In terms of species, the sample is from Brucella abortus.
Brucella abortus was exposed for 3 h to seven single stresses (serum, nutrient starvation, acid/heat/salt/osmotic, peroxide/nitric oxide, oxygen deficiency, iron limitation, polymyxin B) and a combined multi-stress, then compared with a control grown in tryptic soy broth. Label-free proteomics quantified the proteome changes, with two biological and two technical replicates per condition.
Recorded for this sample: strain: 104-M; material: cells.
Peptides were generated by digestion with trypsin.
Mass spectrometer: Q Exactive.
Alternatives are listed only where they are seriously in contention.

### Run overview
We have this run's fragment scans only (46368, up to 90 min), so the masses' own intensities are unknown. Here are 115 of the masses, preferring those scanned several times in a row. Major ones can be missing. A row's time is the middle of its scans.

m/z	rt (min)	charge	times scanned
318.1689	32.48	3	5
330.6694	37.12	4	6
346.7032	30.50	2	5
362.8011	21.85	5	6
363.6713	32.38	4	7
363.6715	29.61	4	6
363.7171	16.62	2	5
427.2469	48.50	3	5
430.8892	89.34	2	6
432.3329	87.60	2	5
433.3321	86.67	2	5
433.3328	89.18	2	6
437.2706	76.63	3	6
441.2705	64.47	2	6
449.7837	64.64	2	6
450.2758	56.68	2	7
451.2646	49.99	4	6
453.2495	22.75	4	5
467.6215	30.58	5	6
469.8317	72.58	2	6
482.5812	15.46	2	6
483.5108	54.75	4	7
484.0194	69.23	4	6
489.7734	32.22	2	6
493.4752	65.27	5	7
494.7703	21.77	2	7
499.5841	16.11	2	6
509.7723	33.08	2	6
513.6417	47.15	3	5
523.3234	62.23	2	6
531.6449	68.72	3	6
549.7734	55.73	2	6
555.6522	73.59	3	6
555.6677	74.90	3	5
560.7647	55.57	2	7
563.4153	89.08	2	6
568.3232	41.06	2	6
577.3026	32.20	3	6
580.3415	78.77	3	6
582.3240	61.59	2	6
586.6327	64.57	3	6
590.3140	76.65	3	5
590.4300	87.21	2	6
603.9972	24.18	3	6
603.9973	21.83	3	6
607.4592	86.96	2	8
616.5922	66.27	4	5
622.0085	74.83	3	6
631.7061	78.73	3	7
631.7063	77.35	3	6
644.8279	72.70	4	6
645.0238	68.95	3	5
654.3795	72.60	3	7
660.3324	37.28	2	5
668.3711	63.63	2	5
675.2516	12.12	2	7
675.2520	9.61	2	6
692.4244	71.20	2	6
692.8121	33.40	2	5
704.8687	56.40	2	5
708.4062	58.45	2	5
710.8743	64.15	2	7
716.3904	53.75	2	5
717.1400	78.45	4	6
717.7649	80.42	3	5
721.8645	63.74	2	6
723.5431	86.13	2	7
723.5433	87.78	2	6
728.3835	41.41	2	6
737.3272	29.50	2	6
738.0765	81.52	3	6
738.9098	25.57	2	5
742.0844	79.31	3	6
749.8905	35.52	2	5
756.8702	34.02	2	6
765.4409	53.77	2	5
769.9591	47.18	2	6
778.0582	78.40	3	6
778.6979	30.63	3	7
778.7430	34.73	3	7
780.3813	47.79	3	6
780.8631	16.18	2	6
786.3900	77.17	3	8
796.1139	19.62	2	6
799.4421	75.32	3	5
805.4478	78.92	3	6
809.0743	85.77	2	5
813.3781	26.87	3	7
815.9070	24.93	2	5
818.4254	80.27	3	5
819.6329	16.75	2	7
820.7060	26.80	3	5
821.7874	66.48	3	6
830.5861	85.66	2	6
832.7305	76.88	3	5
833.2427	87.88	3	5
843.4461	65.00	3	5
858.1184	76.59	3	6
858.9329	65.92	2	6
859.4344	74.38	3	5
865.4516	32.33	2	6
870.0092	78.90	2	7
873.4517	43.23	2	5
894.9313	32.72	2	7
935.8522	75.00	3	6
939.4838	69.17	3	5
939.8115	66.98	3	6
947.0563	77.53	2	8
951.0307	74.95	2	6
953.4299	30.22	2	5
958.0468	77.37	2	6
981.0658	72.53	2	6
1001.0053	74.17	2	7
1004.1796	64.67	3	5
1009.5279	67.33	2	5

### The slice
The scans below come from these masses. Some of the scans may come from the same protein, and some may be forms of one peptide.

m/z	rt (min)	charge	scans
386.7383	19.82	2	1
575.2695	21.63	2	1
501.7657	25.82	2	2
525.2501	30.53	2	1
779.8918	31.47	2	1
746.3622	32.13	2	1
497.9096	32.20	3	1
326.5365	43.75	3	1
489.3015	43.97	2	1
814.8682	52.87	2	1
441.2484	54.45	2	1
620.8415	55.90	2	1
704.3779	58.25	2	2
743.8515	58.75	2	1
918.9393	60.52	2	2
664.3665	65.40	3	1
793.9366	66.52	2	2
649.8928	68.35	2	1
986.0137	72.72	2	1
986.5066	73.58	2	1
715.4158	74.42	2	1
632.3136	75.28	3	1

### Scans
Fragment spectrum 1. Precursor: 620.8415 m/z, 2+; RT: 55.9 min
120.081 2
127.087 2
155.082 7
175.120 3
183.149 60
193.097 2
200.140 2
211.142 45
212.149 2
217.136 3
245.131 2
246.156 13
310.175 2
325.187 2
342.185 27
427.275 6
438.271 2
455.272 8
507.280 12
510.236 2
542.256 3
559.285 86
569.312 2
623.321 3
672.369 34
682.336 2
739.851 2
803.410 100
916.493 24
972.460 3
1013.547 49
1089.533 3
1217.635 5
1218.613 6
Proposed peptides:
1. GGIPIMLPSEAR (prob. 0.99)
Source protein: UPF0434 protein BruAb2_0341 (BruAb2_0341, Q579B2)
What each peak is: y1 (175.12), a3 (200.14), int(IM-CO) (217.14), int(IM) (245.13), y2 (246.16), b4 (325.19), int(PIM) (342.19), b5 (438.27), int(IPIM) (455.27), y9^2+ (507.28), y5-NH3 (542.26), y5 (559.29), b6 (569.31), y6 (672.37), y7 (803.41), y8 (916.49), y9 (1013.55)

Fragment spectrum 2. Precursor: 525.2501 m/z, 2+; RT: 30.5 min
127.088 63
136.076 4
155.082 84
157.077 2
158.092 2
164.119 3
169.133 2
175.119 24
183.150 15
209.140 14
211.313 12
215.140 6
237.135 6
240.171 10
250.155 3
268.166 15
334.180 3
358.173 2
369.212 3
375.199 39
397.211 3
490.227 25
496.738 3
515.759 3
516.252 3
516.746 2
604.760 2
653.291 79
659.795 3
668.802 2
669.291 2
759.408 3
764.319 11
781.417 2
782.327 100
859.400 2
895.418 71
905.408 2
Proposed peptides:
1. GPLEYDAER (prob. 0.99)
Source protein: UPF0434 protein BruAb2_0341 (BruAb2_0341, Q579B2)
What each peak is: a2 (127.09), immonium Y (136.08), b2 (155.08), y1-NH3 (158.09), y1 (175.12), a3 (240.17), b3-H2O (250.16), b3 (268.17), y3-NH3 (358.17), a4 (369.21), y3 (375.20), b4 (397.21), y4 (490.23), y8^2+ (496.74), y5 (653.29), y6-H2O (764.32), y6 (782.33), y7 (895.42)

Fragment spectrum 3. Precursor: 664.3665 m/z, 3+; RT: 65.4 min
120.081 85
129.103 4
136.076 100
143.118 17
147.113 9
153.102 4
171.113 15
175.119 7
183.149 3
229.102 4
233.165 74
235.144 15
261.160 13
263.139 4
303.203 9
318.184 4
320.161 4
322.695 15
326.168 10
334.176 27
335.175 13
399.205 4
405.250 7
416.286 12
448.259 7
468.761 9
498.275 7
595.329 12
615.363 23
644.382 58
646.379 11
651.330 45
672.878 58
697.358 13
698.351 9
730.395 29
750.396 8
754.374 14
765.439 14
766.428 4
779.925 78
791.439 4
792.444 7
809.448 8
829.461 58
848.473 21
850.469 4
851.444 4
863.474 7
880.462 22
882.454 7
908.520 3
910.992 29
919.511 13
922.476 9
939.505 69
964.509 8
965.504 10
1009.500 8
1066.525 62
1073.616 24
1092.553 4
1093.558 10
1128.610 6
Proposed peptides:
1. LGYVVDDRPIIVPMTFR (prob. 0.99)
Source protein: Pyridoxamine 5'-phosphate oxidase family protein (BruAb1_1369, Q57CD4)
What each peak is: immonium F (120.08), immonium Y (136.08), a2 (143.12), b2-H2O (153.10), b2 (171.11), y1 (175.12), int(PM) (229.10), int(YV-CO) (235.14), int(YV) (263.14), int(GYV) (320.16), y5^2+ (326.17), b3 (334.18), y10^2+ (615.36), y5 (651.33), y11^2+ (672.88), y12^2+ (730.40), y6 (750.40), y13^2+ (779.93), y14^2+ (829.46), y7 (863.47), y15^2+ (910.99), y16^2+ (939.51), y9 (1073.62), b10 (1128.61)

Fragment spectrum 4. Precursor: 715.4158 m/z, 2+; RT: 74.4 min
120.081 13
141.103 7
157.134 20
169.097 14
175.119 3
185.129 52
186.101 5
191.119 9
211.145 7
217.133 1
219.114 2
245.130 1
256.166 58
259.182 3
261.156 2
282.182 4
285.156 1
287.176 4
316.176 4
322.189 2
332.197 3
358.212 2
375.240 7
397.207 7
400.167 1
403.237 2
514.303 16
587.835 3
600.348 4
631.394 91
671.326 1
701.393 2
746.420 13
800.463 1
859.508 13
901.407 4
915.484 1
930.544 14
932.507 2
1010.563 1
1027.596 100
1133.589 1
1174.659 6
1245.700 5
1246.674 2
Proposed peptides:
1. ALAFPAIDPVIFR (prob. 0.99)
Source protein: Phosphatidylglycerol--prolipoprotein diacylglyceryl transferase (lgt, Q57BY9)
What each peak is: immonium F (120.08), int(PA-CO) (141.10), a2 (157.13), int(PA) (169.10), y1 (175.12), b2 (185.13), int(AF-CO) (191.12), int(FP-CO) (217.13), int(AF) (219.11), int(FP) (245.13), b3 (256.17), int(PAI) (282.18), y2 (322.19), int(LAF) (332.20), a4 (375.24), int(PAID) (397.21), b4 (403.24), y9^2+ (514.30), y10^2+ (587.84), y5 (631.39), y6 (746.42), y7 (859.51), y8 (930.54), y9-NH3 (1010.56), y9 (1027.60), y10 (1174.66), y11 (1245.70)

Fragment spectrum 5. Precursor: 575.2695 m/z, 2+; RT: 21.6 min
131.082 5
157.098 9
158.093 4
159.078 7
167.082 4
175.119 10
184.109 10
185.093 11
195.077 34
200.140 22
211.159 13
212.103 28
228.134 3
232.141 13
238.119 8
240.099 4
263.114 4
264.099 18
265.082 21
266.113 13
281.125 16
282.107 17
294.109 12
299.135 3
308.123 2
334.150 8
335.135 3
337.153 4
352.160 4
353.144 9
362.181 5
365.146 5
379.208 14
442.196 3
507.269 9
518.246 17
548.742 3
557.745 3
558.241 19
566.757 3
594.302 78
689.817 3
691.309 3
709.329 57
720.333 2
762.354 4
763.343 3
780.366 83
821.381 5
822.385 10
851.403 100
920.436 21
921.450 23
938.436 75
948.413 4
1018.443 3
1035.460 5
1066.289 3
Proposed peptides:
1. NPSAADSQFGR (prob. 0.99)
Source protein: ATP synthase subunit c (atpE, Q57EX9)
What each peak is: int(SA-CO) (131.08), int(PS-CO) (157.10), y1-NH3 (158.09), int(SA) (159.08), int(PS-H2O) (167.08), y1 (175.12), a2 (184.11), int(PS) (185.09), b2-NH3 (195.08), b2 (212.10), y2 (232.14), b3-H2O (281.13), b3-NH3 (282.11), b3 (299.14), b4-H2O (352.16), b4-NH3 (353.14), y3-NH3 (362.18), y3 (379.21), int(PSAAD) (442.20), y4 (507.27), y10^2+ (518.25), prec-NH3^2+ (566.76), y5 (594.30), y6 (709.33), y7-H2O (762.35), y7-NH3 (763.34), y7 (780.37), y8 (851.40), y9 (938.44)

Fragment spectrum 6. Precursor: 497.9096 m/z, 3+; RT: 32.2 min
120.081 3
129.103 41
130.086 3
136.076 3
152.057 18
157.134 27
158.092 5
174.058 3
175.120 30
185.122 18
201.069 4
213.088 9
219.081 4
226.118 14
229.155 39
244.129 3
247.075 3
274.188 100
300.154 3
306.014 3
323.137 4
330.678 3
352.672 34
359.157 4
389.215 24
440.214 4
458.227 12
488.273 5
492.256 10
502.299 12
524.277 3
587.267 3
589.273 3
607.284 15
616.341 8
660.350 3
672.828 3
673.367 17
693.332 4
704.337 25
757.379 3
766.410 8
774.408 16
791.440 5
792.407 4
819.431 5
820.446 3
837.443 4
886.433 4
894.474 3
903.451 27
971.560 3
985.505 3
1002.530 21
Proposed peptides:
1. MDDKVETGNIDVR (prob. 0.99)
Source protein: UPF0434 protein BruAb2_0341 (BruAb2_0341, Q579B2)
What each peak is: y1-NH3 (158.09), y1 (175.12), a2 (219.08), int(DK) (244.13), b2 (247.08), y2 (274.19), int(DDK) (359.16), y3 (389.22), int(DDKV) (458.23), y4 (502.30), b5 (589.27), y5 (616.34), y6 (673.37), y7-NH3 (757.38), y7 (774.41), y8-NH3 (886.43), y8 (903.45), y9-NH3 (985.51), y9 (1002.53)

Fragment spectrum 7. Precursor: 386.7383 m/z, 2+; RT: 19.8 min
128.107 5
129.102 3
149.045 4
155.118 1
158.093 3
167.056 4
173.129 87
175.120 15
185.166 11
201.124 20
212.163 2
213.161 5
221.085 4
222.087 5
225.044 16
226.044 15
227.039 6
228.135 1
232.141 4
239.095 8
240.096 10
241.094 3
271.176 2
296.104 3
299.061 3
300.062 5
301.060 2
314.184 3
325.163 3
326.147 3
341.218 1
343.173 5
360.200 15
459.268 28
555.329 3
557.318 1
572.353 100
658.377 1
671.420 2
Proposed peptides:
1. TVLVQGR (prob. 0.99)
Source protein: Pyridoxamine 5'-phosphate oxidase family protein (BruAb1_1369, Q57CD4)
What each peak is: y1-NH3 (158.09), a2 (173.13), y1 (175.12), int(VL-CO) (185.17), b2 (201.12), int(VL) (213.16), int(VQ) (228.14), y2 (232.14), int(LVQ) (341.22), y3-NH3 (343.17), y3 (360.20), y4 (459.27), y5-NH3 (555.33), y5 (572.35), y6 (671.42)

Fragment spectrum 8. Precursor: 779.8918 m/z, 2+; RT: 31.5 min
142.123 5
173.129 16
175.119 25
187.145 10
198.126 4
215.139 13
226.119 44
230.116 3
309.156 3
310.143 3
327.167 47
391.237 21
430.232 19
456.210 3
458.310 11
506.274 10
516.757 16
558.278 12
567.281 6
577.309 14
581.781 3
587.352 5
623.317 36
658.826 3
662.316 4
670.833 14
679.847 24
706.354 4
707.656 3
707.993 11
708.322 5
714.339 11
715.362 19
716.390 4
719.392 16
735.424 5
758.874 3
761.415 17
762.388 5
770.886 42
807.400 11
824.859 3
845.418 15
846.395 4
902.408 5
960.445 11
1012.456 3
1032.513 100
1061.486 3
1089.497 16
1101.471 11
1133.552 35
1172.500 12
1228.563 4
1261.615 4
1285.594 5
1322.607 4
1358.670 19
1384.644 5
Proposed peptides:
1. EIAREDEEEAIVR (prob. 0.99)
Source protein: Pyridoxamine 5'-phosphate oxidase family protein (BruAb1_1369, Q57CD4)
What each peak is: y1 (175.12), a2 (215.14), y4 (458.31), y5 (587.35), y10^2+ (623.32), y11^2+ (658.83), y12-H2O^2+ (706.35), b6 (714.34), y12^2+ (715.36), y6 (716.39), prec-H2O^2+ (770.89), y8 (960.45), y9 (1089.50), b9 (1101.47), b10 (1172.50), y10-NH3 (1228.56), b11 (1285.59), b12 (1384.64)
Apparently also in the isolation window: TVPQTPQTEAPAYR/2 at m/z 779.90, with y4 (506.27), y5 (577.31), y7 (807.40), y9 (1032.51), y10 (1133.55), y11 (1261.62), y12 (1358.67)

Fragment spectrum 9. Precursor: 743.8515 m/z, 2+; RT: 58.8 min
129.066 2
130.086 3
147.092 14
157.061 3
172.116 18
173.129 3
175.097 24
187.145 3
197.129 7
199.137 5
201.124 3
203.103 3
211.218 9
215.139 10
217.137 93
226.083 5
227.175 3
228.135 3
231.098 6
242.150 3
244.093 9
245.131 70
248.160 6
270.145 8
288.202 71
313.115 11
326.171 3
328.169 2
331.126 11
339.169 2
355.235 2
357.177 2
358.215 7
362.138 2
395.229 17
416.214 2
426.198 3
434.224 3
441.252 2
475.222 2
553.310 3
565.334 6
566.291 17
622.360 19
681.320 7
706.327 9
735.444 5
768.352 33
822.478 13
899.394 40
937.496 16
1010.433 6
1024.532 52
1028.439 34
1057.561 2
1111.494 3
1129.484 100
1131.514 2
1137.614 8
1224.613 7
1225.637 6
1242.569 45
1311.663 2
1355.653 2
Proposed peptides:
1. MLITEMSDYDIR (prob. 0.99)
Source protein: Pyridoxamine 5'-phosphate oxidase family protein (BruAb1_1369, Q57CD4)
What each peak is: int(IT-CO) (187.15), int(IT-H2O) (197.13), int(TE-CO) (203.10), int(IT) (215.14), a2 (217.14), int(LI) (227.18), int(TE) (231.10), b2 (245.13), y2 (288.20), b3 (358.22), int(TEM) (362.14), b4-H2O (441.25), int(ITEM) (475.22), y4 (566.29), y5 (681.32), y6 (768.35), y7 (899.39), y8-H2O (1010.43), y8 (1028.44), y9 (1129.48), y10 (1242.57), y11 (1355.65)
Apparently also in the isolation window: SSSSLSDSIGGIFTK/2 at m/z 743.38, with y2 (248.16), y3 (395.23), y5 (565.33), y6 (622.36), y7 (735.44), y8 (822.48), y9 (937.50), y10 (1024.53), y11 (1137.61)

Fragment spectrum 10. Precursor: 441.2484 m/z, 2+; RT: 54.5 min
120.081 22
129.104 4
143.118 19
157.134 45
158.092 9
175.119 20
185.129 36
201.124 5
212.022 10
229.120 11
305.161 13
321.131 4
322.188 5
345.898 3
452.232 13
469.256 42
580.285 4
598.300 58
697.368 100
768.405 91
Proposed peptides:
1. IAVEFFR (prob. 0.99)
Source protein: Phosphatidylglycerol--prolipoprotein diacylglyceryl transferase (lgt, Q57BY9)
What each peak is: immonium F (120.08), a2 (157.13), y1-NH3 (158.09), y1 (175.12), b2 (185.13), int(VE-CO) (201.12), int(VE) (229.12), y2-NH3 (305.16), y2 (322.19), y3-NH3 (452.23), y3 (469.26), y4-H2O (580.29), y4 (598.30), y5 (697.37), y6 (768.41)

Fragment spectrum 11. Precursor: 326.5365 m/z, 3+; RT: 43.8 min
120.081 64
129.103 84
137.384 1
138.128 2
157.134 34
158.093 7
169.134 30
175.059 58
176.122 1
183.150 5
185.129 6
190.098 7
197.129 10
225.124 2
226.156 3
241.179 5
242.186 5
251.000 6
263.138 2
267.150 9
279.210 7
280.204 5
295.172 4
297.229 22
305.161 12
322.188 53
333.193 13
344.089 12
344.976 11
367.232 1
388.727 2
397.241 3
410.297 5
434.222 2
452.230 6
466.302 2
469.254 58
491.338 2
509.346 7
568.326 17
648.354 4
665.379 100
Proposed peptides:
1. ALKPVFFR (prob. 0.99)
Source protein: Pyridoxamine 5'-phosphate oxidase family protein (BruAb1_1369, Q57CD4)
What each peak is: immonium F (120.08), a2 (157.13), y1-NH3 (158.09), b2 (185.13), b4-NH3^2+ (197.13), int(KP) (226.16), int(LK) (242.19), y2-NH3 (305.16), y2 (322.19), y5^2+ (333.19), y6-NH3^2+ (388.73), y6^2+ (397.24), y3-NH3 (452.23), y3 (469.25), b5-H2O (491.34), b5 (509.35), y4 (568.33), y5-NH3 (648.35), y5 (665.38)

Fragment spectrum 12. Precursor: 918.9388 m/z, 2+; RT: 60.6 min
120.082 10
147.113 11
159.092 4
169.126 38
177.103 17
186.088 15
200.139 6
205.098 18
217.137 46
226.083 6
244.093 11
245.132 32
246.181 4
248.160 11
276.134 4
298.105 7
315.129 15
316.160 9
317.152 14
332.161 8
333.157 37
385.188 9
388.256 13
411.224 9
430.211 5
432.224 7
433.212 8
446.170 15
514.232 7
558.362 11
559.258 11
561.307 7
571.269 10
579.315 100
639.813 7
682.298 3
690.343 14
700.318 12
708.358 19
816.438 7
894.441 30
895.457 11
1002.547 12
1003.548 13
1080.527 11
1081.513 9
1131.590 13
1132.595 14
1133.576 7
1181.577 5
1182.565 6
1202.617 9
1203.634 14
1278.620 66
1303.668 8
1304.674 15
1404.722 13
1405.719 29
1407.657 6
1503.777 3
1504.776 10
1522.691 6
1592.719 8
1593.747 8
Proposed peptides:
1. IMANEPTWWEPAYTK (prob. 0.99)
Source protein: Pyridoxamine 5'-phosphate oxidase family protein (BruAb1_1369, Q57CD4)
What each peak is: y1 (147.11), immonium W (159.09), int(AN) (186.09), a2 (217.14), int(NE-H2O) (226.08), int(NE) (244.09), b2 (245.13), y2 (248.16), int(ANE) (315.13), int(PAY) (332.16), int(PTW) (385.19), y3 (411.22), b4 (430.21), int(PAYT) (433.21), int(MANE) (446.17), int(EPTW) (514.23), b5 (559.26), y5-H2O (561.31), int(PTWW) (571.27), y5 (579.32), y10^2+ (639.81), y6-H2O (690.34), y6 (708.36), y7 (894.44), y8 (1080.53), y9 (1181.58), y10 (1278.62), y11 (1407.66), y13 (1592.72)
Apparently also in the isolation window: GFQVTTAESVEEGIAAVK/2 at m/z 918.48, with b2 (205.10), y2 (246.18), b3 (333.16), y4 (388.26), b4 (432.22), y6 (558.36), y10 (1002.55), y11 (1131.59), y13 (1303.67), y14 (1404.72)

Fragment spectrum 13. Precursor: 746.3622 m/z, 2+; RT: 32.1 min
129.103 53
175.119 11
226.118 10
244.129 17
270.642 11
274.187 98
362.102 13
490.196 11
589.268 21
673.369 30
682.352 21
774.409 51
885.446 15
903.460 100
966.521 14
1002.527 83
The same neutral mass as scan 6, in a different charge state and at about the same time. Shared peaks include scan 6's b5, y1, y2, y6, y7, y8 and y9.
Proposed peptides:
1. MDDKVETGNIDVR (prob. 0.99)
Source protein: UPF0434 protein BruAb2_0341 (BruAb2_0341, Q579B2)
What each peak is: y1 (175.12), int(DK) (244.13), y2 (274.19), b3 (362.10), b4 (490.20), b5 (589.27), y6 (673.37), y7 (774.41), y8-H2O (885.45), y8 (903.46), y9 (1002.53)

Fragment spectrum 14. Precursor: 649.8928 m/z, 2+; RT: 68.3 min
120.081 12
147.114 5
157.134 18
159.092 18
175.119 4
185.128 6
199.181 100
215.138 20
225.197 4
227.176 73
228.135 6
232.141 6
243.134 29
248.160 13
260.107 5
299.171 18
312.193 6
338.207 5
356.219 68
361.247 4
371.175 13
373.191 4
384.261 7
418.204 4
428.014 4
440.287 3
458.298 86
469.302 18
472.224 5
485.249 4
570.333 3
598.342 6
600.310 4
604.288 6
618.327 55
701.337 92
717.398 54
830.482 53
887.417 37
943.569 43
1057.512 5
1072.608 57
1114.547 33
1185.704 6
Proposed peptides:
1. LLELLVC[Carbamidomethyl]PLTK (prob. 0.99)
Source protein: UPF0434 protein BruAb2_0341 (BruAb2_0341, Q579B2)
What each peak is: y1 (147.11), a2 (199.18), int(LT) (215.14), b2 (227.18), int(LE) (243.13), y2 (248.16), int(VC[Carbamidomethyl]) (260.11), int(PLT) (312.19), b3-H2O (338.21), b3 (356.22), y3 (361.25), int(C[Carbamidomethyl]PL) (371.18), int(LVC[Carbamidomethyl]) (373.19), y4-H2O (440.29), y4 (458.30), b4 (469.30), int(C[Carbamidomethyl]PLT) (472.22), y5 (618.33), y6 (717.40), y7 (830.48), y8 (943.57), y9 (1072.61), y10 (1185.70)
Apparently also in the isolation window: ALGGLWPWGEGR/2 at m/z 649.84, with y1 (175.12), b2 (185.13), y2 (232.14), b4 (299.17), y4 (418.20), y5 (604.29), y6 (701.34), y7 (887.42), y10 (1114.55)

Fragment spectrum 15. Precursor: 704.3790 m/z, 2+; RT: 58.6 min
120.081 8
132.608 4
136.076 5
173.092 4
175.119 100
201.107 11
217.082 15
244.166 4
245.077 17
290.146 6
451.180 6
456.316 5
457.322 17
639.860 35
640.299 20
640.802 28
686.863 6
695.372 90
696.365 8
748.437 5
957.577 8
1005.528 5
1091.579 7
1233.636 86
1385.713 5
Proposed peptides:
1. AAFSRASKWIDR (prob. 0.60)
Source protein: Transporter, LysE family (BruAb1_1896, Q57AX8), if the peptide is right
What each peak is: immonium F (120.08), y1 (175.12), b3 (290.15), prec-H2O^2+ (695.37), b9 (1005.53), b11 (1233.64)

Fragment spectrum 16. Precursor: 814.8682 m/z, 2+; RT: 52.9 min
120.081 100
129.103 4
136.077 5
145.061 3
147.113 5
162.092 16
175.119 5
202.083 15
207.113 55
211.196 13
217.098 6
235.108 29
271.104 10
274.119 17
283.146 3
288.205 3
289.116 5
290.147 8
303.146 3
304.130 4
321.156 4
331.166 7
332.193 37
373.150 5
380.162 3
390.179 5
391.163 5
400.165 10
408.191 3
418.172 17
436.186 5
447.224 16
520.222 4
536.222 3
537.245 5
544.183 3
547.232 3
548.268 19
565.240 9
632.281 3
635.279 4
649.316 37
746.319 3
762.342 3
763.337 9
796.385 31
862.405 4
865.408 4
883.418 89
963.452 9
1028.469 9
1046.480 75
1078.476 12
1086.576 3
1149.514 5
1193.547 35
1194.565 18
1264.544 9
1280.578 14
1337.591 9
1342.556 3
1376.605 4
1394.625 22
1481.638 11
Proposed peptides:
1. FSGGSFYSFTTDGQK (prob. 0.99)
Source protein: Pyridoxamine 5'-phosphate oxidase family protein (BruAb1_1369, Q57CD4)
What each peak is: immonium F (120.08), y1-H2O (129.10), immonium Y (136.08), int(SG) (145.06), y1 (147.11), int(SGG) (202.08), a2 (207.11), b2-H2O (217.10), b2 (235.11), b3-H2O (274.12), int(SGGS) (289.12), y3 (332.19), y7-NH3^2+ (390.18), a5 (408.19), b5-H2O (418.17), b5 (436.19), y4 (447.22), y5 (548.27), b6-H2O (565.24), y6 (649.32), b7 (746.32), y7 (796.39), y8-H2O (865.41), y8 (883.42), y9-H2O (1028.47), y9 (1046.48), y10 (1193.55), y11 (1280.58), y13-H2O (1376.61), y13 (1394.63)

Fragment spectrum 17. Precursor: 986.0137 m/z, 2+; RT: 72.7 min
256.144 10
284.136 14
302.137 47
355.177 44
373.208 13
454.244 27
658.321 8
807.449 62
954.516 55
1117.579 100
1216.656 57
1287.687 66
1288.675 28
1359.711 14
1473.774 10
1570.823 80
Proposed peptides:
1. VSDVPWAVYFPNGGPLPR (prob. 0.90)
Source protein: Phosphatidylglycerol--prolipoprotein diacylglyceryl transferase (lgt, Q57BY9)
What each peak is: b3 (302.14), int(PWA) (355.18), int(VPWA) (454.24), y8 (807.45), y9 (954.52), y10 (1117.58), y11 (1216.66), y12 (1287.69), y13 (1473.77), y14 (1570.82)

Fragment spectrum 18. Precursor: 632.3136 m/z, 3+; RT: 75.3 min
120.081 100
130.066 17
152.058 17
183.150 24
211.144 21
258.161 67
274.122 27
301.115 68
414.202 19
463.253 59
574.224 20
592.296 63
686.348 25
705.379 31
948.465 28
Proposed peptides:
1. NDAIC[Carbamidomethyl]ILFDQIESQTK (prob. 0.90)
Source protein: Pyridoxamine 5'-phosphate oxidase family protein (BruAb1_1369, Q57CD4)
What each peak is: immonium F (120.08), int(IC[Carbamidomethyl]) (274.12), b3 (301.12), b4 (414.20), y4 (463.25), y5 (592.30), y6 (705.38), y8 (948.47)

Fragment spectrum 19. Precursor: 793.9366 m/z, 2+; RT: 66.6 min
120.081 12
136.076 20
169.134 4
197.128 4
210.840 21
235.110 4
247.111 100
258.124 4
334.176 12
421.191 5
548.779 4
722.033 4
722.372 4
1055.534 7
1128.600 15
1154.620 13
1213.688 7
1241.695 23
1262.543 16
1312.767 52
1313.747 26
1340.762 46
Relative to scan 3, the neutral mass is about 404.22 Da lighter. Recurring here: that scan's b3 and b10. Shifted by that mass: that scan's y5 to 247.11 (y2 here).
Proposed peptides:
1. LGYVVDDRPIIVPM (prob. 0.90)
Source protein: Pyridoxamine 5'-phosphate oxidase family protein (BruAb1_1369, Q57CD4)
What each peak is: immonium Y (136.08), int(VP-CO) (169.13), int(VP) (197.13), y2 (247.11), b3 (334.18), b10 (1128.60), y10 (1154.62), a11 (1213.69), b11 (1241.70), a12 (1312.77), b12 (1340.76)

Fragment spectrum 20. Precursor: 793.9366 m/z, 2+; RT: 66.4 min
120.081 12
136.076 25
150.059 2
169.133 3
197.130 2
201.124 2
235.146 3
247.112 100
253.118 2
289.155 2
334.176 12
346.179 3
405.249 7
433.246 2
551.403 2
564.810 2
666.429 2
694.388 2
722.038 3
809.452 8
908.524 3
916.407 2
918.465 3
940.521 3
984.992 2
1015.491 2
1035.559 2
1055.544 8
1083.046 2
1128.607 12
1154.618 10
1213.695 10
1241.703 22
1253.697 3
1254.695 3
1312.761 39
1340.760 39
Same precursor as scan 19 and at about the same time. The peaks in common include that scan's b3, b10, b11, b12, y2 and y10.
Proposed peptides:
1. LGYVVDDRPIIVPM (prob. 0.99)
Source protein: Pyridoxamine 5'-phosphate oxidase family protein (BruAb1_1369, Q57CD4)
What each peak is: immonium Y (136.08), y1 (150.06), int(VP-CO) (169.13), int(VP) (197.13), y2 (247.11), b3 (334.18), y3 (346.18), a4 (405.25), b4 (433.25), b10^2+ (564.81), b8 (918.47), y8 (940.52), y9 (1055.54), b10 (1128.61), y10 (1154.62), a11 (1213.70), b11 (1241.70), y11 (1253.70), y11 isotope (1254.70), a12 (1312.76), b12 (1340.76)

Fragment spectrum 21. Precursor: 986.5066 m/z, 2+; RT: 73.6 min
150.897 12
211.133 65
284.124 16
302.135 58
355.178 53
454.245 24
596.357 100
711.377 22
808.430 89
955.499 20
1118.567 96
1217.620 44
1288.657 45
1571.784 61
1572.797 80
Relative to scan 17, this peptide measures about 0.99 Da heavier. Shared peaks include scan 17's b3. Moved by the same mass: scan 17's y8 to 808.43, y9 to 955.50, y10 to 1118.57, y11 to 1217.62, y12 to 1288.66.
Proposed peptides:
1. VSDVPWAVYFPN[Deamidated]GGPLPR (prob. 0.98)
Source protein: Phosphatidylglycerol--prolipoprotein diacylglyceryl transferase (lgt, Q57BY9)
What each peak is: b3-H2O (284.12), b3 (302.14), int(PWA) (355.18), int(VPWA) (454.25), y6 (596.36), y7 (711.38), y8 (808.43), y9 (955.50), y10 (1118.57), y11 (1217.62), y12 (1288.66), y14 (1571.78), y14 isotope (1572.80)

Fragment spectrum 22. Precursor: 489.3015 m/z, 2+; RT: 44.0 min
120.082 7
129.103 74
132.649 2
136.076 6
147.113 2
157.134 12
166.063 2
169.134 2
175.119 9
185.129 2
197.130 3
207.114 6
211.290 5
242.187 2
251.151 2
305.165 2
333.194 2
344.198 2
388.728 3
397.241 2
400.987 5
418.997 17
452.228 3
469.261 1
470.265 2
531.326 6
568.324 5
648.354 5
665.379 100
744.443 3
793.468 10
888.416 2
The same neutral mass as scan 11, in a different charge state and at about the same time. The peaks in common include scan 11's b2, y3, y4, y5, y5^2+ and y6^2+.
Proposed peptides:
1. ALKPVFFR (prob. 0.99)
Source protein: Pyridoxamine 5'-phosphate oxidase family protein (BruAb1_1369, Q57CD4)
What each peak is: immonium F (120.08), a2 (157.13), y1 (175.12), b2 (185.13), b4-NH3^2+ (197.13), int(LK) (242.19), y2-NH3 (305.17), y5^2+ (333.19), int(PVF) (344.20), y6-NH3^2+ (388.73), y6^2+ (397.24), y3-NH3 (452.23), y3 (469.26), y4 (568.32), y5-NH3 (648.35), y5 (665.38), y6 (793.47)

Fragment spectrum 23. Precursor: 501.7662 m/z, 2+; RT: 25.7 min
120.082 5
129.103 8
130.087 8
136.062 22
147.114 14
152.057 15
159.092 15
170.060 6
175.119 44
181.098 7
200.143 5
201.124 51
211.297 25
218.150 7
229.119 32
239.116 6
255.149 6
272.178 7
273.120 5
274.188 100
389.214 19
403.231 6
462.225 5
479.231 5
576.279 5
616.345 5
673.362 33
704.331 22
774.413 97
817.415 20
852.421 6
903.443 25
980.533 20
Against scan 6, this peptide measures about 489.19 Da lighter. Recurring here: scan 6's y1, y2, y3, y5, y6 and y7.
Proposed peptides:
1. VETGNIDVR (prob. 0.99)
Source protein: UPF0434 protein BruAb2_0341 (BruAb2_0341, Q579B2)
What each peak is: y1 (175.12), a2 (201.12), b2 (229.12), int(TGN) (273.12), y2 (274.19), y3 (389.21), y5 (616.35), y6 (673.36), y7 (774.41)

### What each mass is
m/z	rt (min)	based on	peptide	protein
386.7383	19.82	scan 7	TVLVQGR	Pyridoxamine 5'-phosphate oxidase family protein (Q57CD4)
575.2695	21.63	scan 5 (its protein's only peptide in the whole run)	NPSAADSQFGR	atpE (rests on one peptide)
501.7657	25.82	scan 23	VETGNIDVR	BruAb2_0341
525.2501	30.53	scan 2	GPLEYDAER	BruAb2_0341
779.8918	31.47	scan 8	EIAREDEEEAIVR	Pyridoxamine 5'-phosphate oxidase family protein (Q57CD4)
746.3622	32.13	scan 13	MDDKVETGNIDVR	BruAb2_0341
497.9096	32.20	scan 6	MDDKVETGNIDVR	BruAb2_0341
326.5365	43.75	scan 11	ALKPVFFR	Pyridoxamine 5'-phosphate oxidase family protein (Q57CD4)
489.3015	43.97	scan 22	ALKPVFFR	Pyridoxamine 5'-phosphate oxidase family protein (Q57CD4)
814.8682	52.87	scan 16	FSGGSFYSFTTDGQK	Pyridoxamine 5'-phosphate oxidase family protein (Q57CD4)
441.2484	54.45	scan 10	IAVEFFR	lgt
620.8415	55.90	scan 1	GGIPIMLPSEAR	BruAb2_0341
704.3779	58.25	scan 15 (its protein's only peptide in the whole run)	AAFSRASKWIDR (uncertain)	Transporter, LysE family (Q57AX8), if the peptide is right (rests on one peptide)
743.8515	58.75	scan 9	MLITEMSDYDIR	Pyridoxamine 5'-phosphate oxidase family protein (Q57CD4)
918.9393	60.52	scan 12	IMANEPTWWEPAYTK	Pyridoxamine 5'-phosphate oxidase family protein (Q57CD4)
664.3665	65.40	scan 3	LGYVVDDRPIIVPMTFR	Pyridoxamine 5'-phosphate oxidase family protein (Q57CD4)
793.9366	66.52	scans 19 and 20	LGYVVDDRPIIVPM	Pyridoxamine 5'-phosphate oxidase family protein (Q57CD4)
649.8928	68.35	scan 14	LLELLVC[Carbamidomethyl]PLTK	BruAb2_0341
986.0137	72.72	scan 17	VSDVPWAVYFPNGGPLPR	lgt
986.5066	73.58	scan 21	VSDVPWAVYFPN[Deamidated]GGPLPR	lgt
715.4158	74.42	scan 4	ALAFPAIDPVIFR	lgt
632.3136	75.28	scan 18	NDAIC[Carbamidomethyl]ILFDQIESQTK	Pyridoxamine 5'-phosphate oxidase family protein (Q57CD4)

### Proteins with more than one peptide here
- Scans 1, 2, 6, 13, 14 and 23: 5 peptides of UPF0434 protein BruAb2_0341 (BruAb2_0341, Q579B2). These scans cover residues 1-33 and 49-60 of its 64 residues.
- Scans 3, 7, 8, 9, 11, 12, 16, 18, 19, 20 and 22: 9 peptides of Pyridoxamine 5'-phosphate oxidase family protein (BruAb1_1369, Q57CD4). These scans cover residues 1-12, 23-54, 61-76, 79-85, 88-115 and 125-132 of its 144 residues.
- Scans 4, 10, 17 and 21: 3 peptides of Phosphatidylglycerol--prolipoprotein diacylglyceryl transferase (lgt, Q57BY9). These scans cover residues 10-22, 167-184 and 232-238 of its 281 residues.